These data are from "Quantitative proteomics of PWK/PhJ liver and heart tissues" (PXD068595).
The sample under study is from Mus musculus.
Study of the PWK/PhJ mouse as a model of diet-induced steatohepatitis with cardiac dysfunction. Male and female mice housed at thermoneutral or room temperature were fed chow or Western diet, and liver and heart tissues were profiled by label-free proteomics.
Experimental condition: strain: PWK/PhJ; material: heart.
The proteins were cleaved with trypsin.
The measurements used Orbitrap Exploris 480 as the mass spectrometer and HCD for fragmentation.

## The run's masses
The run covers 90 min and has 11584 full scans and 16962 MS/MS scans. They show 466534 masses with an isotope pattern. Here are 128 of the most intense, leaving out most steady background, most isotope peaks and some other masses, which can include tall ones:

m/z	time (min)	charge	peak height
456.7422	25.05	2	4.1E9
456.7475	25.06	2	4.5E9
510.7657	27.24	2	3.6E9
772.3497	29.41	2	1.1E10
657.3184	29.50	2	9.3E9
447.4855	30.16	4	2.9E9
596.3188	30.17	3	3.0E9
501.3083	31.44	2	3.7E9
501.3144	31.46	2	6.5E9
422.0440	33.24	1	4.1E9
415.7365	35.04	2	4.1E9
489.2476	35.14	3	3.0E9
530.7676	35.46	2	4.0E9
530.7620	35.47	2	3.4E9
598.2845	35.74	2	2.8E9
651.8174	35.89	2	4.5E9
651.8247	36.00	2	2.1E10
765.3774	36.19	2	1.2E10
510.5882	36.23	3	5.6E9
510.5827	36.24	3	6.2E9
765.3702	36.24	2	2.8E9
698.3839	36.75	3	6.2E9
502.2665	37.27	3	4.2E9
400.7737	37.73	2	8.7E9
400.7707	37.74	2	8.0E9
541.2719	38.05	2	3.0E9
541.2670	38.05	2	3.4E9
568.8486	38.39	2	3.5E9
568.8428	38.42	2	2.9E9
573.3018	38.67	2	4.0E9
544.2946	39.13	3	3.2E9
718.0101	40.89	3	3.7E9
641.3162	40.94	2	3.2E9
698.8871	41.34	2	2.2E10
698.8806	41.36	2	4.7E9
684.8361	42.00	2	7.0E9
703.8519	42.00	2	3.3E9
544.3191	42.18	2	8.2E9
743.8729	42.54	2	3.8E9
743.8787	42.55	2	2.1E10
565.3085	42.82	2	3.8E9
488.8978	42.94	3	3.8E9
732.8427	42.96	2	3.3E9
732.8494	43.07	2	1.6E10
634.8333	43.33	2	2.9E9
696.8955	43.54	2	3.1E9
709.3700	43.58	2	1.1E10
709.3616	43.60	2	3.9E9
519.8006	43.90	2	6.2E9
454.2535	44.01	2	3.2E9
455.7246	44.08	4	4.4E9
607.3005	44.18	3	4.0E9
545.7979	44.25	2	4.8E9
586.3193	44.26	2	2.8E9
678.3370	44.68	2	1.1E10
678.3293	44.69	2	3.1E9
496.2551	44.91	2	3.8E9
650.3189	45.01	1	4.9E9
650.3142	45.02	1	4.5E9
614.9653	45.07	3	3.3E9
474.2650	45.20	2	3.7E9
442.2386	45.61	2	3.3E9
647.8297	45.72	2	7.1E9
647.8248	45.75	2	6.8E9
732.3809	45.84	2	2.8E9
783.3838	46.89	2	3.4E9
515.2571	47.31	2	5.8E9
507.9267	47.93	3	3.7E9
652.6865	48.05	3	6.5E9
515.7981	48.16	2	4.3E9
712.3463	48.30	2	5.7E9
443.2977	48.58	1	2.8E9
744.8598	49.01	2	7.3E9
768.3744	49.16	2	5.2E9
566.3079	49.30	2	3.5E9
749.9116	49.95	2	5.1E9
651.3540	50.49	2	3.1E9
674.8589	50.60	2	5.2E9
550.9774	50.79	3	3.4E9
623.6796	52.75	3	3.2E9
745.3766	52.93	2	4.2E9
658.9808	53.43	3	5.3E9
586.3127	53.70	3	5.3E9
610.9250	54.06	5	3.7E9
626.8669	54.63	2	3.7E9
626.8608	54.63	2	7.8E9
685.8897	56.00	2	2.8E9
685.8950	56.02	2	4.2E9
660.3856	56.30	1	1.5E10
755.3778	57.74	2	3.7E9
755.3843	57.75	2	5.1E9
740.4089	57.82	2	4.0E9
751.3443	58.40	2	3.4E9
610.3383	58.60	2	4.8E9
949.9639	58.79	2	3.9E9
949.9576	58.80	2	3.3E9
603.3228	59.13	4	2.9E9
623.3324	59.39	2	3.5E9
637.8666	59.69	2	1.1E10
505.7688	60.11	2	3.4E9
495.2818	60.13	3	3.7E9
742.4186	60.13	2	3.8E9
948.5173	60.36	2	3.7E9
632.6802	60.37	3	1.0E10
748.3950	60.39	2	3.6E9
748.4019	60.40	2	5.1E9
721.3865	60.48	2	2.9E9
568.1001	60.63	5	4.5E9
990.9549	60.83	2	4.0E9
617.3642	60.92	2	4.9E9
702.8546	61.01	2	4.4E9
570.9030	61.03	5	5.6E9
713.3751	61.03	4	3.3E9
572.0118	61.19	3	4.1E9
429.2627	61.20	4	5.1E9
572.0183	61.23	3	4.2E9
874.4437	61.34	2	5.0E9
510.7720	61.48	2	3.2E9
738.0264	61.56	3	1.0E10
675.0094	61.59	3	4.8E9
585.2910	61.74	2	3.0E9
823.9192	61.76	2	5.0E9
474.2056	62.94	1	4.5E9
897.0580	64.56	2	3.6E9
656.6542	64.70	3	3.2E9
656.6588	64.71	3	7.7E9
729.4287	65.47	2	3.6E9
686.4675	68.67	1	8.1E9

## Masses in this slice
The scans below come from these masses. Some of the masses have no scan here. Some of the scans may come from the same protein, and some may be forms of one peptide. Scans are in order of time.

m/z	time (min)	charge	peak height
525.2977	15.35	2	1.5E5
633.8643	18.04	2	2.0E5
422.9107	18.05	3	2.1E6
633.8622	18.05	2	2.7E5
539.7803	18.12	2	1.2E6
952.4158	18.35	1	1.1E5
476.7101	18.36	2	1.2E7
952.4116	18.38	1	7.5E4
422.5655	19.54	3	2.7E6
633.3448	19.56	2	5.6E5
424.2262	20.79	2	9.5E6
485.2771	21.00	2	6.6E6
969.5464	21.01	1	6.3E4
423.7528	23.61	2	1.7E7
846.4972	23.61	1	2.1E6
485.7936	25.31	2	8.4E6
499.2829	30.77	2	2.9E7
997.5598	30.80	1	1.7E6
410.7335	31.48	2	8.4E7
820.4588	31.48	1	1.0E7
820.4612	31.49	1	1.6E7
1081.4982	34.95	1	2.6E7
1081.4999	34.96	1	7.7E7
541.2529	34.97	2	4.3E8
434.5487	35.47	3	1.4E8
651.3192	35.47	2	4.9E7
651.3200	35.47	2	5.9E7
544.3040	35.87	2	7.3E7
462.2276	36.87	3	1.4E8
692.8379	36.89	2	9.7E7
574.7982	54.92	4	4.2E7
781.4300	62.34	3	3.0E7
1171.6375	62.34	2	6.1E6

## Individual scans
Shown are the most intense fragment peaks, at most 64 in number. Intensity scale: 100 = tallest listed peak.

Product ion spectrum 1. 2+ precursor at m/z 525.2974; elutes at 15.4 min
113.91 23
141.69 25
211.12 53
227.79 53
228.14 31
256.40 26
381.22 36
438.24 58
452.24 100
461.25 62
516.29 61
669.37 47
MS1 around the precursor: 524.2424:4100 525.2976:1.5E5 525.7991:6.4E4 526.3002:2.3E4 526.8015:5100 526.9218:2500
Leading candidate: ARPESKPHK
Confidence in the match: 0.90
Annotated peaks:
211.12,b2-NH3
228.14,b2
381.22,y3
452.24,b8++
516.29,precursor-H2O++
669.37,b6

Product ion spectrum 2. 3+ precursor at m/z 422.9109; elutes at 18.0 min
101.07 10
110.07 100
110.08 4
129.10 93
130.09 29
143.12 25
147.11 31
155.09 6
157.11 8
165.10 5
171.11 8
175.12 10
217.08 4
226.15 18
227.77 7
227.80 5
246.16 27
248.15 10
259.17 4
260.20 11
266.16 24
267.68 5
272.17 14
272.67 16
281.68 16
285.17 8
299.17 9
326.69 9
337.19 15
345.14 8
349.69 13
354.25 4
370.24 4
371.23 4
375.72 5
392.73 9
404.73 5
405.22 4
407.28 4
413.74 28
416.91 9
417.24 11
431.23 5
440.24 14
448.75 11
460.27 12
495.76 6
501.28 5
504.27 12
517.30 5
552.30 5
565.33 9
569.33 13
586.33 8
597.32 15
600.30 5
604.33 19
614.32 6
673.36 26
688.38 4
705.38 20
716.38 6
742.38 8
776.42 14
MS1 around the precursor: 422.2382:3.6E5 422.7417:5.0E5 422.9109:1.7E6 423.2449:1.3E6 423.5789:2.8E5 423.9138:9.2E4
Leading candidate: DRLALELHTAK
Confidence in the match: 0.85
Annotated peaks:
110.07,imm H
129.10,y1-H2O
130.09,y1-NH3
147.11,y1
285.17,b5++
349.69,b6++
416.91,precursor-H2O+++
417.24,precursor-NH3+++
552.30,b5-NH3
569.33,b5

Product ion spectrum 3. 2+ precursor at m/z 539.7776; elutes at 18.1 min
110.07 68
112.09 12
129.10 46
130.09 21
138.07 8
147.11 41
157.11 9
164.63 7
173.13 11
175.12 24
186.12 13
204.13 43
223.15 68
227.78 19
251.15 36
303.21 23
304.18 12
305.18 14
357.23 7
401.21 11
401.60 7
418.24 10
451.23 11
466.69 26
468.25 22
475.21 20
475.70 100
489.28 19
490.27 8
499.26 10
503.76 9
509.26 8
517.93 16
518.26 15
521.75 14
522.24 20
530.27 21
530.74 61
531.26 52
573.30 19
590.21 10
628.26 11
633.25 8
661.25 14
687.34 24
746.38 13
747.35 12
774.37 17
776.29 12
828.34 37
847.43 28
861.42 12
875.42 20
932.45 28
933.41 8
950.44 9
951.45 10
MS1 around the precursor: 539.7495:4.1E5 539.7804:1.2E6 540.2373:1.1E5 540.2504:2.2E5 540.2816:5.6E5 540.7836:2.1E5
Leading candidate: SLRSENSTGK
Confidence in the match: 0.99
Annotated peaks:
112.09,imm R-NH3
129.10,y1-H2O
130.09,y1-NH3
147.11,y1
173.13,a2
186.12,y2-H2O
204.13,y2
305.18,y3
357.23,b3
531.26,precursor-NH3++
573.30,b5
687.34,b6
746.38,a7
774.37,b7
847.43,a8
861.42,y8-NH3
875.42,b8
932.45,b9

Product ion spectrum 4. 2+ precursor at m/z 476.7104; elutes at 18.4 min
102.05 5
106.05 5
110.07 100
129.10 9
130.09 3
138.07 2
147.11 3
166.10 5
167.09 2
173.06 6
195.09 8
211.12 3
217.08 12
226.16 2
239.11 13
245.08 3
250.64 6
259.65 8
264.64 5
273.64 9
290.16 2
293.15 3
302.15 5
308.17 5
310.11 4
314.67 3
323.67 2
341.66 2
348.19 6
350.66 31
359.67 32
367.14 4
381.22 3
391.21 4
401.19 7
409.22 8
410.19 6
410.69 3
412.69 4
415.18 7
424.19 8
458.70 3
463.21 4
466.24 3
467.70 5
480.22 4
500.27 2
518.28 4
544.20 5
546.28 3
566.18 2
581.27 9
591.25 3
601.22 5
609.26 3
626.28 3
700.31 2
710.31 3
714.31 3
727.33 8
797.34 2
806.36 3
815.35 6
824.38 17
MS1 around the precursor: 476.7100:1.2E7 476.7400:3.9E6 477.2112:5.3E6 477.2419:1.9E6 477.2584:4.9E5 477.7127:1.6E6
Leading candidate: HTLGHGDES
Confidence in the match: 0.99
Annotated peaks:
102.05,imm E
106.05,y1
110.07,imm H
167.09,int. GH-CO
173.06,int. GD
195.09,int. GH
211.12,a2
217.08,y2-H2O
239.11,b2
245.08,int. DE
264.64,b5-H2O++
273.64,b5++
293.15,b6-H2O++
302.15,b6++
308.17,int. LGH
310.11,int. HGD
350.66,b7-H2O++
359.67,b7++
367.14,int. GHGD
381.22,a4
391.21,b4-H2O
409.22,b4
415.18,b8-H2O++
424.19,b8++
467.70,precursor-H2O++
518.28,a5
544.20,y5
546.28,b5
601.22,y6
700.31,b7-H2O
714.31,y7
797.34,y8-H2O
815.35,y8

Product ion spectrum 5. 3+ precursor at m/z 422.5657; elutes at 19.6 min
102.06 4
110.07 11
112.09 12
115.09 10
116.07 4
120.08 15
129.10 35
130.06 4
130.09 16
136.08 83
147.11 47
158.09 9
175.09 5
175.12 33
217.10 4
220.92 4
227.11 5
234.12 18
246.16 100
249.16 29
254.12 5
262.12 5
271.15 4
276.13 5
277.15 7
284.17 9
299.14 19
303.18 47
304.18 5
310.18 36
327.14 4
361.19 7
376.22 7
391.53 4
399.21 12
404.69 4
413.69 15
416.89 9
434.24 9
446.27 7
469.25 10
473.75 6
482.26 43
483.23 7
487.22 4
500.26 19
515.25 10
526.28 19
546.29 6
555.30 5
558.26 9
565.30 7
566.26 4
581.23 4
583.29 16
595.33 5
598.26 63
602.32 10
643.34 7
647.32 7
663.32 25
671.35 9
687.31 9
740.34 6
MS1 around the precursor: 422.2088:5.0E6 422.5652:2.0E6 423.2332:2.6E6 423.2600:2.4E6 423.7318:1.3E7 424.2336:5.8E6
Leading candidate: NRQPVRPDQR
Confidence in the match: 0.99
Annotated peaks:
112.09,imm R-NH3
136.08,b2++
158.09,y1-NH3
175.12,y1
254.12,b2-NH3
271.15,b2
303.18,y2
376.22,b6++
399.21,b3
416.89,precursor-NH3+++
434.24,y7++
473.75,b8-NH3++
482.26,b8++
515.25,y4
546.29,b9++
595.33,b5
671.35,y5

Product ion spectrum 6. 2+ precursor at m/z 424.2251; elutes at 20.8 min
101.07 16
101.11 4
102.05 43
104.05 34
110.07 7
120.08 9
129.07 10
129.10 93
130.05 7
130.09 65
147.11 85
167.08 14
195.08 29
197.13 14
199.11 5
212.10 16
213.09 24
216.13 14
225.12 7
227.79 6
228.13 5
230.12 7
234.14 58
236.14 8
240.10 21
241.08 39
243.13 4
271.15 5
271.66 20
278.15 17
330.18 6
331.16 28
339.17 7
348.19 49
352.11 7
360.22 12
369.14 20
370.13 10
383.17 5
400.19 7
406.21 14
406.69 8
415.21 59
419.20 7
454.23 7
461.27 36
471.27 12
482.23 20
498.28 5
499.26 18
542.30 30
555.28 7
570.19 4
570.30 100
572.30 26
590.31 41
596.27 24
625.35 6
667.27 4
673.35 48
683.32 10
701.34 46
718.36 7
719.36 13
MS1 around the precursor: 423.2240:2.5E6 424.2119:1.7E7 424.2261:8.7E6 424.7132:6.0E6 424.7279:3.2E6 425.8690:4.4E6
Leading candidate: GGREVAMK
Confidence in the match: 0.95
Annotated peaks:
101.11,imm K
102.05,imm E
104.05,imm M
129.10,y1-H2O
130.09,y1-NH3
147.11,y1
271.15,b3
278.15,y2
383.17,b4-NH3
400.19,b4
471.27,a5
499.26,b5
542.30,a6
570.30,b6
673.35,a7
701.34,b7
Likely co-fragmented peptide: QEELNSK [z=2] - y2 234.14, y3 348.19, y4 461.27, y5 590.31, y6 719.36

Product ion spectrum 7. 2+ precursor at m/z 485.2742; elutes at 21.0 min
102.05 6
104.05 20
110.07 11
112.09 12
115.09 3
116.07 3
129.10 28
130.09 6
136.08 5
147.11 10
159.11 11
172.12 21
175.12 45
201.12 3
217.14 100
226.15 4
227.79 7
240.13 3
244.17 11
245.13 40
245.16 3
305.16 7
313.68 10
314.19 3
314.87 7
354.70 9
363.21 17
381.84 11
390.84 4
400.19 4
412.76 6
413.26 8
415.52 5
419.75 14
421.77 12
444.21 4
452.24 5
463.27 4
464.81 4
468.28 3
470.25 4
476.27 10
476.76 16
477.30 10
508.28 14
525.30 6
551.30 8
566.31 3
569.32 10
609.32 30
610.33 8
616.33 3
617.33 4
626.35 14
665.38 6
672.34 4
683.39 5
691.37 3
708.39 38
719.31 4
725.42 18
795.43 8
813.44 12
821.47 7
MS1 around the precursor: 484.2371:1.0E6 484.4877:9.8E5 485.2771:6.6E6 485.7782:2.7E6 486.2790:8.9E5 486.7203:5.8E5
Leading candidate: MIVTGHRR
Confidence in the match: 0.99
Annotated peaks:
104.05,imm M
110.07,imm H
112.09,imm R-NH3
175.12,y1
201.12,int. VT
217.14,a2
245.13,b2
305.16,y5-NH3++
313.68,y5++
354.70,y6-NH3++
363.21,y6++
419.75,y7++
452.24,int. TGHR
468.28,y3
476.27,precursor-H2O++
476.76,precursor-NH3++
508.28,y4-NH3
525.30,y4
609.32,y5-NH3
626.35,y5
708.39,y6-NH3
725.42,y6
795.43,b7
821.47,y7-NH3

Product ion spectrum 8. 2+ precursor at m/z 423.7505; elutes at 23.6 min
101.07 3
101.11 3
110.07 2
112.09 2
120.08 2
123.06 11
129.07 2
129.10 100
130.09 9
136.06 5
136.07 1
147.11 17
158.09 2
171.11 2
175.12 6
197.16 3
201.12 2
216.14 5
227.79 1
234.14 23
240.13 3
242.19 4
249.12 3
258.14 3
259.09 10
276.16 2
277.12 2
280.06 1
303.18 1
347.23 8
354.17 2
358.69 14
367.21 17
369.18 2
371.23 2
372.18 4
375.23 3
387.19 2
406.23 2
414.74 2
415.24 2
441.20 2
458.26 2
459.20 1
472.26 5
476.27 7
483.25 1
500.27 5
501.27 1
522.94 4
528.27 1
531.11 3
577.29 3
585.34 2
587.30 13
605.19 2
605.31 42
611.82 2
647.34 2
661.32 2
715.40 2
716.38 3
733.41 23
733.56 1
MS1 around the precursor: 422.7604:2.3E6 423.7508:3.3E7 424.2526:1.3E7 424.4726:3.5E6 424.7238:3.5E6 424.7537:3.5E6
Leading candidate: LKEEISK
Confidence in the match: 0.90
Annotated peaks:
101.11,imm K
129.10,y1-H2O
130.09,y1-NH3
147.11,y1
201.12,int. IS
216.14,y2-H2O
234.14,y2
240.13,int. KE-H2O
242.19,b2
258.14,int. KE
259.09,int. EE
347.23,y3
354.17,int. EEI-H2O
358.69,y6-NH3++
367.21,y6++
369.18,int. KEE-H2O
371.23,b3
372.18,int. EEI
387.19,int. KEE
414.74,precursor-H2O++
415.24,precursor-NH3++
458.26,y4-H2O
476.27,y4
500.27,b4
587.30,y5-H2O
605.31,y5
715.40,y6-H2O
716.38,y6-NH3
733.41,y6

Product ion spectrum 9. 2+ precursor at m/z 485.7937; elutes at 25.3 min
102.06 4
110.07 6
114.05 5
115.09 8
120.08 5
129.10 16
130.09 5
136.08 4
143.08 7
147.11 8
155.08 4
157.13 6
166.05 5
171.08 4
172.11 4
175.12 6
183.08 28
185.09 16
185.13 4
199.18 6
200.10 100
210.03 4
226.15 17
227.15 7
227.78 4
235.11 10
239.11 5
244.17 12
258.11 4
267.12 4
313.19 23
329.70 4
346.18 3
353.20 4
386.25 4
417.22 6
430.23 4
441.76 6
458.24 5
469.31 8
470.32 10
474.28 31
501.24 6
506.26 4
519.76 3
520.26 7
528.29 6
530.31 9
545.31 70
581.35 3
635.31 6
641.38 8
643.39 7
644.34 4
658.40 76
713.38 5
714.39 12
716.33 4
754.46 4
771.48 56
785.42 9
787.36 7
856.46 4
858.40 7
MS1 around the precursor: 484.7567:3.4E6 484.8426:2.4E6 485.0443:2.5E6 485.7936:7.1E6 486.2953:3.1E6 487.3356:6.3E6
Leading candidate: AQILAGGRGK
Confidence in the match: 0.99
Annotated peaks:
129.10,y1-H2O
130.09,y1-NH3
147.11,y1
157.13,int. LA-CO
172.11,a2
183.08,b2-NH3
185.13,int. LA
200.10,b2
313.19,b3
329.70,y7++
386.25,y8++
441.76,y9-NH3++
474.28,y5
528.29,y6-NH3
545.31,y6
641.38,y7-NH3
658.40,y7
754.46,y8-NH3
771.48,y8

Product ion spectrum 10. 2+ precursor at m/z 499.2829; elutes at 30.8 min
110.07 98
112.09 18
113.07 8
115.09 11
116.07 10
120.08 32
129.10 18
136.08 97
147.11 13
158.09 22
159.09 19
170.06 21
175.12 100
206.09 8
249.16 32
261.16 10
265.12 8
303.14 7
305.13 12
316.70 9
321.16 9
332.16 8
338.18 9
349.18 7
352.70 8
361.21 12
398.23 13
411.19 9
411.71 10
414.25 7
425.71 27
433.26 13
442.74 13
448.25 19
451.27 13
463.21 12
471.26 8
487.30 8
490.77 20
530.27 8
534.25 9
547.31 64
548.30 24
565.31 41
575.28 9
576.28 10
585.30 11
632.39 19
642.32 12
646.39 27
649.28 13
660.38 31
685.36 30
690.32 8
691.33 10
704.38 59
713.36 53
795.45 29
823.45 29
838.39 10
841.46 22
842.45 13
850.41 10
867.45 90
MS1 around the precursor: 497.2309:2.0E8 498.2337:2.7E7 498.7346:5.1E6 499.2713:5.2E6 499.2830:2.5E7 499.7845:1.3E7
Leading candidate: IYRNLYR
Confidence in the match: 0.99
Annotated peaks:
112.09,imm R-NH3
136.08,imm Y
158.09,y1-NH3
175.12,y1
249.16,a2
321.16,y2-NH3
338.18,y2
352.70,y5-NH3++
361.21,y5++
433.26,b3
442.74,y6++
451.27,y3
490.77,precursor-NH3++
530.27,b4-NH3
565.31,y4
632.39,a5
660.38,b5
704.38,y5-NH3
795.45,a6
823.45,b6
867.45,y6-NH3
Likely co-fragmented peptide: RLAEDGAHVVVSSR [z=3] - y3 349.18, y4 448.25, b5 585.30, b6 642.32, y6 646.39, b7 713.36, b8 850.41

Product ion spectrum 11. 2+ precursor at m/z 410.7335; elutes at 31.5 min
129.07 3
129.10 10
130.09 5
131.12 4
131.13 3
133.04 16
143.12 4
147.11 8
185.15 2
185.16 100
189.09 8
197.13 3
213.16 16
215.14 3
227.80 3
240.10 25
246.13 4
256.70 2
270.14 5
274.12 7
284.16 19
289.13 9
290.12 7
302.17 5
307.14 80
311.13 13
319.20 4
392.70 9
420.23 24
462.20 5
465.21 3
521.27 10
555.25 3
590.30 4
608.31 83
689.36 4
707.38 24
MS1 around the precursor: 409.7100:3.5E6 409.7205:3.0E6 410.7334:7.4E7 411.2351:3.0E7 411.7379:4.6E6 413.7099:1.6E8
Leading candidate: IVSTLC(cam)K
Confidence in the match: 0.99
Annotated peaks:
129.10,y1-H2O
130.09,y1-NH3
133.04,imm C(cam)
147.11,y1
185.16,a2
189.09,int. ST
197.13,int. TL-H2O
213.16,b2
215.14,int. TL
246.13,int. LC(cam)-CO
274.12,int. LC(cam)
284.16,int. STL-H2O
289.13,y2-H2O
290.12,y2-NH3
302.17,int. STL
307.14,y2
420.23,y3
462.20,int. STLC(cam)
521.27,y4
608.31,y5
689.36,y6-H2O
707.38,y6

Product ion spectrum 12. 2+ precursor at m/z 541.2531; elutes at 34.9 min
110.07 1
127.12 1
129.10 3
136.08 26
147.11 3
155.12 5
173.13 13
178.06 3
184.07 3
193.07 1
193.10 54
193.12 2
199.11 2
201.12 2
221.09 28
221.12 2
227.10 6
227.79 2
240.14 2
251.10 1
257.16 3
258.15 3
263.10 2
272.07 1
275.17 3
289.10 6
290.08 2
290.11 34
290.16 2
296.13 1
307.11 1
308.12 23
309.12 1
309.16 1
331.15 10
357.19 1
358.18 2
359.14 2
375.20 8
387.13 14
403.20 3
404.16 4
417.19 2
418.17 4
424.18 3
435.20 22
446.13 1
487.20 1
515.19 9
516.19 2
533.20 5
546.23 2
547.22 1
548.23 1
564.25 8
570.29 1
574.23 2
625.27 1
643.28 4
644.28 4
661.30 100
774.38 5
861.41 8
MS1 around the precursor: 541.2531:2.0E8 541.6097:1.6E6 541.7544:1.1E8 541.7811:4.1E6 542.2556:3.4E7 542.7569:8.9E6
Leading candidate: GYSIPEC(cam)QK
Confidence in the match: 0.99
Annotated peaks:
129.10,y1-H2O
136.08,imm Y
147.11,y1
173.13,int. SI-CO
193.10,a2
199.11,int. PE-CO
201.12,int. SI
221.09,b2
227.10,int. PE
251.10,int. YS
257.16,y2-H2O
258.15,y2-NH3
272.07,int. EC(cam)-H2O
275.17,y2
289.10,int. C(cam)Q
290.08,int. EC(cam)
290.11,b3-H2O
308.12,b3
331.15,y5++
387.13,int. PEC(cam)
403.20,b4-H2O
417.19,y3-H2O
418.17,y3-NH3
435.20,y3
515.19,int. PEC(cam)Q
546.23,y4-H2O
564.25,y4
643.28,y5-H2O
644.28,y5-NH3
661.30,y5
774.38,y6
861.41,y7

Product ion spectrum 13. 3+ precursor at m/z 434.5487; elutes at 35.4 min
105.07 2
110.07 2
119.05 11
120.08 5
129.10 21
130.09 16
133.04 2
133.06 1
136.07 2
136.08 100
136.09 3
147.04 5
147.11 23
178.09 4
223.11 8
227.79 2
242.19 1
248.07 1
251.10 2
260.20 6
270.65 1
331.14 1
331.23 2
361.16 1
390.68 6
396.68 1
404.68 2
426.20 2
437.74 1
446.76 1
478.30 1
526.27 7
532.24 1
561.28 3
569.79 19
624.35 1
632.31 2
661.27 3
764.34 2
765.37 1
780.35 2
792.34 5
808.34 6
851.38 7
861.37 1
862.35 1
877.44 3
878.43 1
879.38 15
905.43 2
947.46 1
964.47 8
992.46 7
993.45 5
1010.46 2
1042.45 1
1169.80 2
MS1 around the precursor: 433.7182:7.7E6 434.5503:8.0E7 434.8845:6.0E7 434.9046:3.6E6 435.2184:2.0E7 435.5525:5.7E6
Leading candidate: YSC(cam)QREFALK
Confidence in the match: 0.99
Annotated peaks:
120.08,imm F
129.10,y1-H2O
130.09,y1-NH3
133.04,imm C(cam)
136.08,imm Y
147.11,y1
223.11,a2
242.19,y2-H2O
248.07,int. SC(cam)
251.10,b2
260.20,y2
331.23,y3
437.74,y7-NH3++
478.30,y4
526.27,y8++
561.28,y9-NH3++
569.79,y9++
1042.45,b8

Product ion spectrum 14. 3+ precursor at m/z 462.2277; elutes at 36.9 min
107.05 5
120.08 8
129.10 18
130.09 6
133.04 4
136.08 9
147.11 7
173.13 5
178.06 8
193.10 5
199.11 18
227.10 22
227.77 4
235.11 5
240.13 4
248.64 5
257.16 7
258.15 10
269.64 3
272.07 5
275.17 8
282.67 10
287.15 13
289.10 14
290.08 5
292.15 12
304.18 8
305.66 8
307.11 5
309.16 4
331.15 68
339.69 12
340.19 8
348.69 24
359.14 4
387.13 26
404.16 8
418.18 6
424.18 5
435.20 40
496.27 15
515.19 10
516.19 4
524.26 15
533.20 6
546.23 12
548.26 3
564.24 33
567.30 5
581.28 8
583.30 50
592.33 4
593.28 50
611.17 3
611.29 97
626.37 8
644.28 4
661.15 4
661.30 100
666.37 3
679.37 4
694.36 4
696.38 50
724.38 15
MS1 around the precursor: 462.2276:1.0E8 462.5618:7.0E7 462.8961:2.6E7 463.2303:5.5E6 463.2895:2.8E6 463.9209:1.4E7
Against scan 12, the neutral mass is about 303.17 Da heavier. The peaks in common include that scan's y1, y2, y3, y4, y5 and y5++. Moved by the same mass: that scan's b2 to 524.26 (b4 here), b3 to 611.29 (b5 here).
Leading candidate: FRGYSIPEC(cam)QK
Confidence in the match: 0.99
Annotated peaks:
120.08,imm F
129.10,y1-H2O
130.09,y1-NH3
133.04,imm C(cam)
136.08,imm Y
147.11,y1
199.11,int. PE-CO
227.10,int. PE
257.16,y2-H2O
258.15,y2-NH3
272.07,int. EC(cam)-H2O
275.17,y2
287.15,b2-NH3
289.10,int. C(cam)Q
290.08,int. EC(cam)
304.18,b2
331.15,y5++
340.19,int. IPE
387.13,int. PEC(cam)
418.18,y3-NH3
435.20,y3
496.27,a4
515.19,int. PEC(cam)Q
524.26,b4
546.23,y4-H2O
564.24,y4
583.30,a5
593.28,b5-H2O
611.29,b5
661.30,y5
696.38,a6
724.38,b6

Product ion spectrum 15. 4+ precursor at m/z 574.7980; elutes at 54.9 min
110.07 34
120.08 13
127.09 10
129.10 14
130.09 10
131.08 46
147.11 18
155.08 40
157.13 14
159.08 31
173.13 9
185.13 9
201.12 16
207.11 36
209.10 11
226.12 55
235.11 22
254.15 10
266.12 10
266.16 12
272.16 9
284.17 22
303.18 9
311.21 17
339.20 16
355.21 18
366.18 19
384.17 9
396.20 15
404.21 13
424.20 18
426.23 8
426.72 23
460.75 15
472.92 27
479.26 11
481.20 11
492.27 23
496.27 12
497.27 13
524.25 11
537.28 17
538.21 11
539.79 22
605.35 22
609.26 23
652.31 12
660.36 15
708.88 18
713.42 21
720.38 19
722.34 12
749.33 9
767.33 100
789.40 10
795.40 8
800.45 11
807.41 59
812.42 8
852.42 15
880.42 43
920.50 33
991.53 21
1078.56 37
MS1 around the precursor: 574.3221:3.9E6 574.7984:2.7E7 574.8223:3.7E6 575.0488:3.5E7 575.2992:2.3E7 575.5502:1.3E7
Leading candidate: unknown

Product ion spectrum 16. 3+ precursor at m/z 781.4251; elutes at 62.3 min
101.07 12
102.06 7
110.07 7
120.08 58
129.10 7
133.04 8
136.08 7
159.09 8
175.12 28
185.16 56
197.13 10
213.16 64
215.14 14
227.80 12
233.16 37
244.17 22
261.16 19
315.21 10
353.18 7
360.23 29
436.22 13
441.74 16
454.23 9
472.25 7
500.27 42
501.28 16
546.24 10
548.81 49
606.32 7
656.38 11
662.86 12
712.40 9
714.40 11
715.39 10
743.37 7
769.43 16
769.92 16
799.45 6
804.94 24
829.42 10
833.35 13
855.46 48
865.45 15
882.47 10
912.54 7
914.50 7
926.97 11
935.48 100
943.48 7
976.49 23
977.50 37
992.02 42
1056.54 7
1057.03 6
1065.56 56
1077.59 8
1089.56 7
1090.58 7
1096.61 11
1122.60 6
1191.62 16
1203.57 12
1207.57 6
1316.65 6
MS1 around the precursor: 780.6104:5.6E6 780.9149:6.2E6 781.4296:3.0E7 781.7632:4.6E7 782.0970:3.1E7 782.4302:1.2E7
Leading candidate: VLFIC(cam)TANVIDTIPEPLRDR
Confidence in the match: 0.99
Annotated peaks:
102.06,imm E
120.08,imm F
133.04,imm C(cam)
175.12,y1
185.16,a2
197.13,int. TI-H2O
213.16,b2
215.14,int. TI
233.16,int. LF-CO
261.16,int. LF
360.23,b3
441.74,y7++
548.81,y9++
606.32,y10++
656.38,y5
662.86,y11++
712.40,y12++
769.43,y13++
769.92,y13++ isotope
804.94,y14++
855.46,y15++
865.45,y7-NH3
882.47,y7
926.97,y16-NH3++
935.48,y16++
992.02,y17++
1056.54,y18-H2O++
1065.56,y18++
1096.61,y9

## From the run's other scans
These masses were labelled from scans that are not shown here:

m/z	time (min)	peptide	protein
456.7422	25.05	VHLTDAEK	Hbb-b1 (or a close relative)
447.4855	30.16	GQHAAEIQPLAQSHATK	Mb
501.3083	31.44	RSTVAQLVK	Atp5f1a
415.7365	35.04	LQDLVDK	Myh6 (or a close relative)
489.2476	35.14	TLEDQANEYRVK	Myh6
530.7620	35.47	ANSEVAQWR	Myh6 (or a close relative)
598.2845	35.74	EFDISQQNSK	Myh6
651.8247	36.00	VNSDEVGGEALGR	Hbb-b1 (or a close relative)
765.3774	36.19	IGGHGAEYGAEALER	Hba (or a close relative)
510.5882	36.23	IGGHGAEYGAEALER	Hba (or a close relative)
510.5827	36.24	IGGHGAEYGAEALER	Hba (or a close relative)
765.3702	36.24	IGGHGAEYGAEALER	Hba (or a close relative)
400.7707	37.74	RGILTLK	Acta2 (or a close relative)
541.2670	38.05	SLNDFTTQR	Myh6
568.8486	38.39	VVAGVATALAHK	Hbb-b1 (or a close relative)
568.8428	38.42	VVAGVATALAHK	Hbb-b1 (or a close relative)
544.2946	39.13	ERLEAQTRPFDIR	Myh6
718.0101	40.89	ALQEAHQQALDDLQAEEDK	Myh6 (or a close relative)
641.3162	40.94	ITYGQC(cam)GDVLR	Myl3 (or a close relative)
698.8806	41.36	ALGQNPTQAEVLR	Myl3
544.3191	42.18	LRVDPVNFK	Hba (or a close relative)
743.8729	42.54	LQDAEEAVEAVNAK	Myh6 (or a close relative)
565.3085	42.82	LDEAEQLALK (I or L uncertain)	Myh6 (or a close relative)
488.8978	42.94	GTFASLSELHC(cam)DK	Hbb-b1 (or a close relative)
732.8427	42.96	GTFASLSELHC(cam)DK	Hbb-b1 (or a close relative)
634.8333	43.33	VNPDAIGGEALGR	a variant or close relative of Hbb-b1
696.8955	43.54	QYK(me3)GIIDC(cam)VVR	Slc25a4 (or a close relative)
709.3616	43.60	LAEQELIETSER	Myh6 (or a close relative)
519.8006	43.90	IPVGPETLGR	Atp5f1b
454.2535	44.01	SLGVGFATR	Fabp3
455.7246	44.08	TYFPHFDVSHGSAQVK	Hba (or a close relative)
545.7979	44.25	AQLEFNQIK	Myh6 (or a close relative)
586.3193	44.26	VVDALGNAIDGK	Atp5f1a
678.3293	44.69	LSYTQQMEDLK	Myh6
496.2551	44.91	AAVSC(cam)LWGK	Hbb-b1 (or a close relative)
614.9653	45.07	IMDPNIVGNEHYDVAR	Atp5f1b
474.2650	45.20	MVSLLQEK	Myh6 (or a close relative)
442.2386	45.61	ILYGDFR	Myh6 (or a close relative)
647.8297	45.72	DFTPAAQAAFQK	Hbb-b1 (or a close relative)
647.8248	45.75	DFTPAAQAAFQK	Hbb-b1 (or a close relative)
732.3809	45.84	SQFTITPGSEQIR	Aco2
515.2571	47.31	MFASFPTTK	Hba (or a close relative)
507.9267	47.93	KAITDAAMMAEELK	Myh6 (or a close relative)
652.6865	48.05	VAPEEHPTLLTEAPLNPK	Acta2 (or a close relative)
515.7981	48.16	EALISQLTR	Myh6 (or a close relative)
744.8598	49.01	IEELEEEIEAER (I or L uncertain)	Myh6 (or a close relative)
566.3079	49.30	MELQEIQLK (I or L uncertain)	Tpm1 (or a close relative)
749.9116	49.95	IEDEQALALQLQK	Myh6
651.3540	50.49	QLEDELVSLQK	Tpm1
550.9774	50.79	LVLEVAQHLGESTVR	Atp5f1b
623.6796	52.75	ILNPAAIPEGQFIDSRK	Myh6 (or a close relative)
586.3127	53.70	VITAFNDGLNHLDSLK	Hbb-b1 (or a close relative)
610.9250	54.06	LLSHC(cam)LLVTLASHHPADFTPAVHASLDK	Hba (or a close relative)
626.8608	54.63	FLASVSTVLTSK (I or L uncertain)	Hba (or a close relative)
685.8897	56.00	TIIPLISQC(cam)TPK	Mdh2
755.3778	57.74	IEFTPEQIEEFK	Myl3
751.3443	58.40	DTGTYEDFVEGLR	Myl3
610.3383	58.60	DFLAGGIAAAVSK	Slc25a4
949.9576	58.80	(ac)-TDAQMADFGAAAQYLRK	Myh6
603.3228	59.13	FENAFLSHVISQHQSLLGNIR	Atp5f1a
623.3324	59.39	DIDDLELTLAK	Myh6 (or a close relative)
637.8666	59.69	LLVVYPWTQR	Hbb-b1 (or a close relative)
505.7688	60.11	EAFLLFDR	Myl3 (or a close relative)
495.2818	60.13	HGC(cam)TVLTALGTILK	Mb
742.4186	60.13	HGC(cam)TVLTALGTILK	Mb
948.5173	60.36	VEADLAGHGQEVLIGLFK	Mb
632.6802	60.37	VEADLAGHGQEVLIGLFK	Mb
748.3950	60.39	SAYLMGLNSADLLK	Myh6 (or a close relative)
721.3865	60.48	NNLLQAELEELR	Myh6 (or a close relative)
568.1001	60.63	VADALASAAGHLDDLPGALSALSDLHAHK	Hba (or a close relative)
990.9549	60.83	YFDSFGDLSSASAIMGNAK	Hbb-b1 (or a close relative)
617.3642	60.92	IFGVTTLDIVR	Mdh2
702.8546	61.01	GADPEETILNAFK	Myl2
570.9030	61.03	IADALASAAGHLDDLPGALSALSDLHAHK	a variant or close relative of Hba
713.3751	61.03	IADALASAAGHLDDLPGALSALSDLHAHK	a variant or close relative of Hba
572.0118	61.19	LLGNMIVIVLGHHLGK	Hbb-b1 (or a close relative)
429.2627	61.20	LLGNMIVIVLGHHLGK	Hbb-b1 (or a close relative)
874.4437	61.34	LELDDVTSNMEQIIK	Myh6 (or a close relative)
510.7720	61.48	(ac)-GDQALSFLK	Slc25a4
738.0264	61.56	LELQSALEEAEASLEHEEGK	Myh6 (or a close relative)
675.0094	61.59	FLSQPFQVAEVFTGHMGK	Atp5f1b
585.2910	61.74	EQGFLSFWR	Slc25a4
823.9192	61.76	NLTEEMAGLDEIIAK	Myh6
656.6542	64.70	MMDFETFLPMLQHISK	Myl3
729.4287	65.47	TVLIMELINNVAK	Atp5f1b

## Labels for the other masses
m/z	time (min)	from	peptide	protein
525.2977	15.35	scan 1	ARPESKPHK	Coq8a
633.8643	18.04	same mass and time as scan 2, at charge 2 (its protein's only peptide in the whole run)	DRLALELHTAK	Pcnt (rests on one peptide)
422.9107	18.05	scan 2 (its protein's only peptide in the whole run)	DRLALELHTAK	Pcnt (rests on one peptide)
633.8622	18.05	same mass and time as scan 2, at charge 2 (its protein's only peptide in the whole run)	DRLALELHTAK	Pcnt (rests on one peptide)
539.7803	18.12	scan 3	SLRSENSTGK	Coq8a
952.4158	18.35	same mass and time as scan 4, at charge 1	HTLGHGDES	Fth1
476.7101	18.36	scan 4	HTLGHGDES	Fth1
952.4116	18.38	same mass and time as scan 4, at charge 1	HTLGHGDES	Fth1
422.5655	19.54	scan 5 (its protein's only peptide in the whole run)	NRQPVRPDQR	Speg (rests on one peptide)
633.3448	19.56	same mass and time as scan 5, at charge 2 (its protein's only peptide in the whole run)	NRQPVRPDQR	Speg (rests on one peptide)
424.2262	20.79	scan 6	GGREVAMK	Coq8a
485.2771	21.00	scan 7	MIVTGHRR	Lonp1
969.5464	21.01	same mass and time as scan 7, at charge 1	MIVTGHRR	Lonp1
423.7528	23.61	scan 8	LKEEISK	-
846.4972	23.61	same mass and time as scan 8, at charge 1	LKEEISK	-
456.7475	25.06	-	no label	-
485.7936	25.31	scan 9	AQILAGGRGK	Suclg2
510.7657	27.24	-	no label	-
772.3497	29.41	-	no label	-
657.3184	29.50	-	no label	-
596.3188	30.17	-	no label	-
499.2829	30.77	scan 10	IYRNLYR	Cs
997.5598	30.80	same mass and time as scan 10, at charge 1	IYRNLYR	Cs
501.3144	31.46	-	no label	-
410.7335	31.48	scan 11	IVSTLC(cam)K	Coq8a
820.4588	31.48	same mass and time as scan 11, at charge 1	IVSTLC(cam)K	Coq8a
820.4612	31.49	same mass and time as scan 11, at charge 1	IVSTLC(cam)K	Coq8a
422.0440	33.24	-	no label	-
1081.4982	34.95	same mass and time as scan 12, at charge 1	GYSIPEC(cam)QK	Cs
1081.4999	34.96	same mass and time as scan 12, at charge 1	GYSIPEC(cam)QK	Cs
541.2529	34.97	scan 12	GYSIPEC(cam)QK	Cs
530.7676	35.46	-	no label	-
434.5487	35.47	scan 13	YSC(cam)QREFALK	Cs
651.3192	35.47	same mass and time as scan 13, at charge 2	YSC(cam)QREFALK	Cs
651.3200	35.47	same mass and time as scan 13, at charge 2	YSC(cam)QREFALK	Cs
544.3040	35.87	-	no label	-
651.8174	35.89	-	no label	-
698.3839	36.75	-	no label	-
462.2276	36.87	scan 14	FRGYSIPEC(cam)QK	Cs
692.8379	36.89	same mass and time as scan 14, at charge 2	FRGYSIPEC(cam)QK	Cs
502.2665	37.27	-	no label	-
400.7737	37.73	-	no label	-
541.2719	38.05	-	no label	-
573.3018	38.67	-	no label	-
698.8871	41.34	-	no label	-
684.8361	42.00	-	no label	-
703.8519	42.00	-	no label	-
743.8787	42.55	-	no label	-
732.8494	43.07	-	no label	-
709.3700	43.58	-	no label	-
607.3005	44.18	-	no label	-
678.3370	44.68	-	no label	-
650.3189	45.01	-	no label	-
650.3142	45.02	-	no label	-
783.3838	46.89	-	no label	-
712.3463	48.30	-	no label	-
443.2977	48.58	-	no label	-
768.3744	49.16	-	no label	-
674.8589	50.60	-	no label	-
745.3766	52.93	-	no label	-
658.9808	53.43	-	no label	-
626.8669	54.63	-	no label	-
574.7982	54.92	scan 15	no label	-
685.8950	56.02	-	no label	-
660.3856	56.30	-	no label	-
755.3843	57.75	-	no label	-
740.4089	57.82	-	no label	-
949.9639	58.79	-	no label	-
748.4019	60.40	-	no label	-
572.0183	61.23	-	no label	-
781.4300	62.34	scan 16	VLFIC(cam)TANVIDTIPEPLRDR	Lonp1
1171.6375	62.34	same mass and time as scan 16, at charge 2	VLFIC(cam)TANVIDTIPEPLRDR	Lonp1
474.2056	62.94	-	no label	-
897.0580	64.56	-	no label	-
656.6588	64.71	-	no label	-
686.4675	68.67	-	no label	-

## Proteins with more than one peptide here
- Scans 1, 3, 6 and 11: 4 peptides of Atypical kinase COQ8A, mitochondrial (Coq8a, Q60936). These scans cover residues 183-191, 233-242, 260-266 and 348-355 of its 645 residues.
- Scans 7 and 16: 2 peptides of Lon protease homolog, mitochondrial (Lonp1, Q8CGK3). These scans cover residues 194-201 and 622-641 of its 949 residues.
- Scans 10, 12, 13 and 14: 4 peptides of Citrate synthase, mitochondrial (Cs, Q9CZU6). These scans cover residues 93-103, 216-222 and 357-366 of its 464 residues.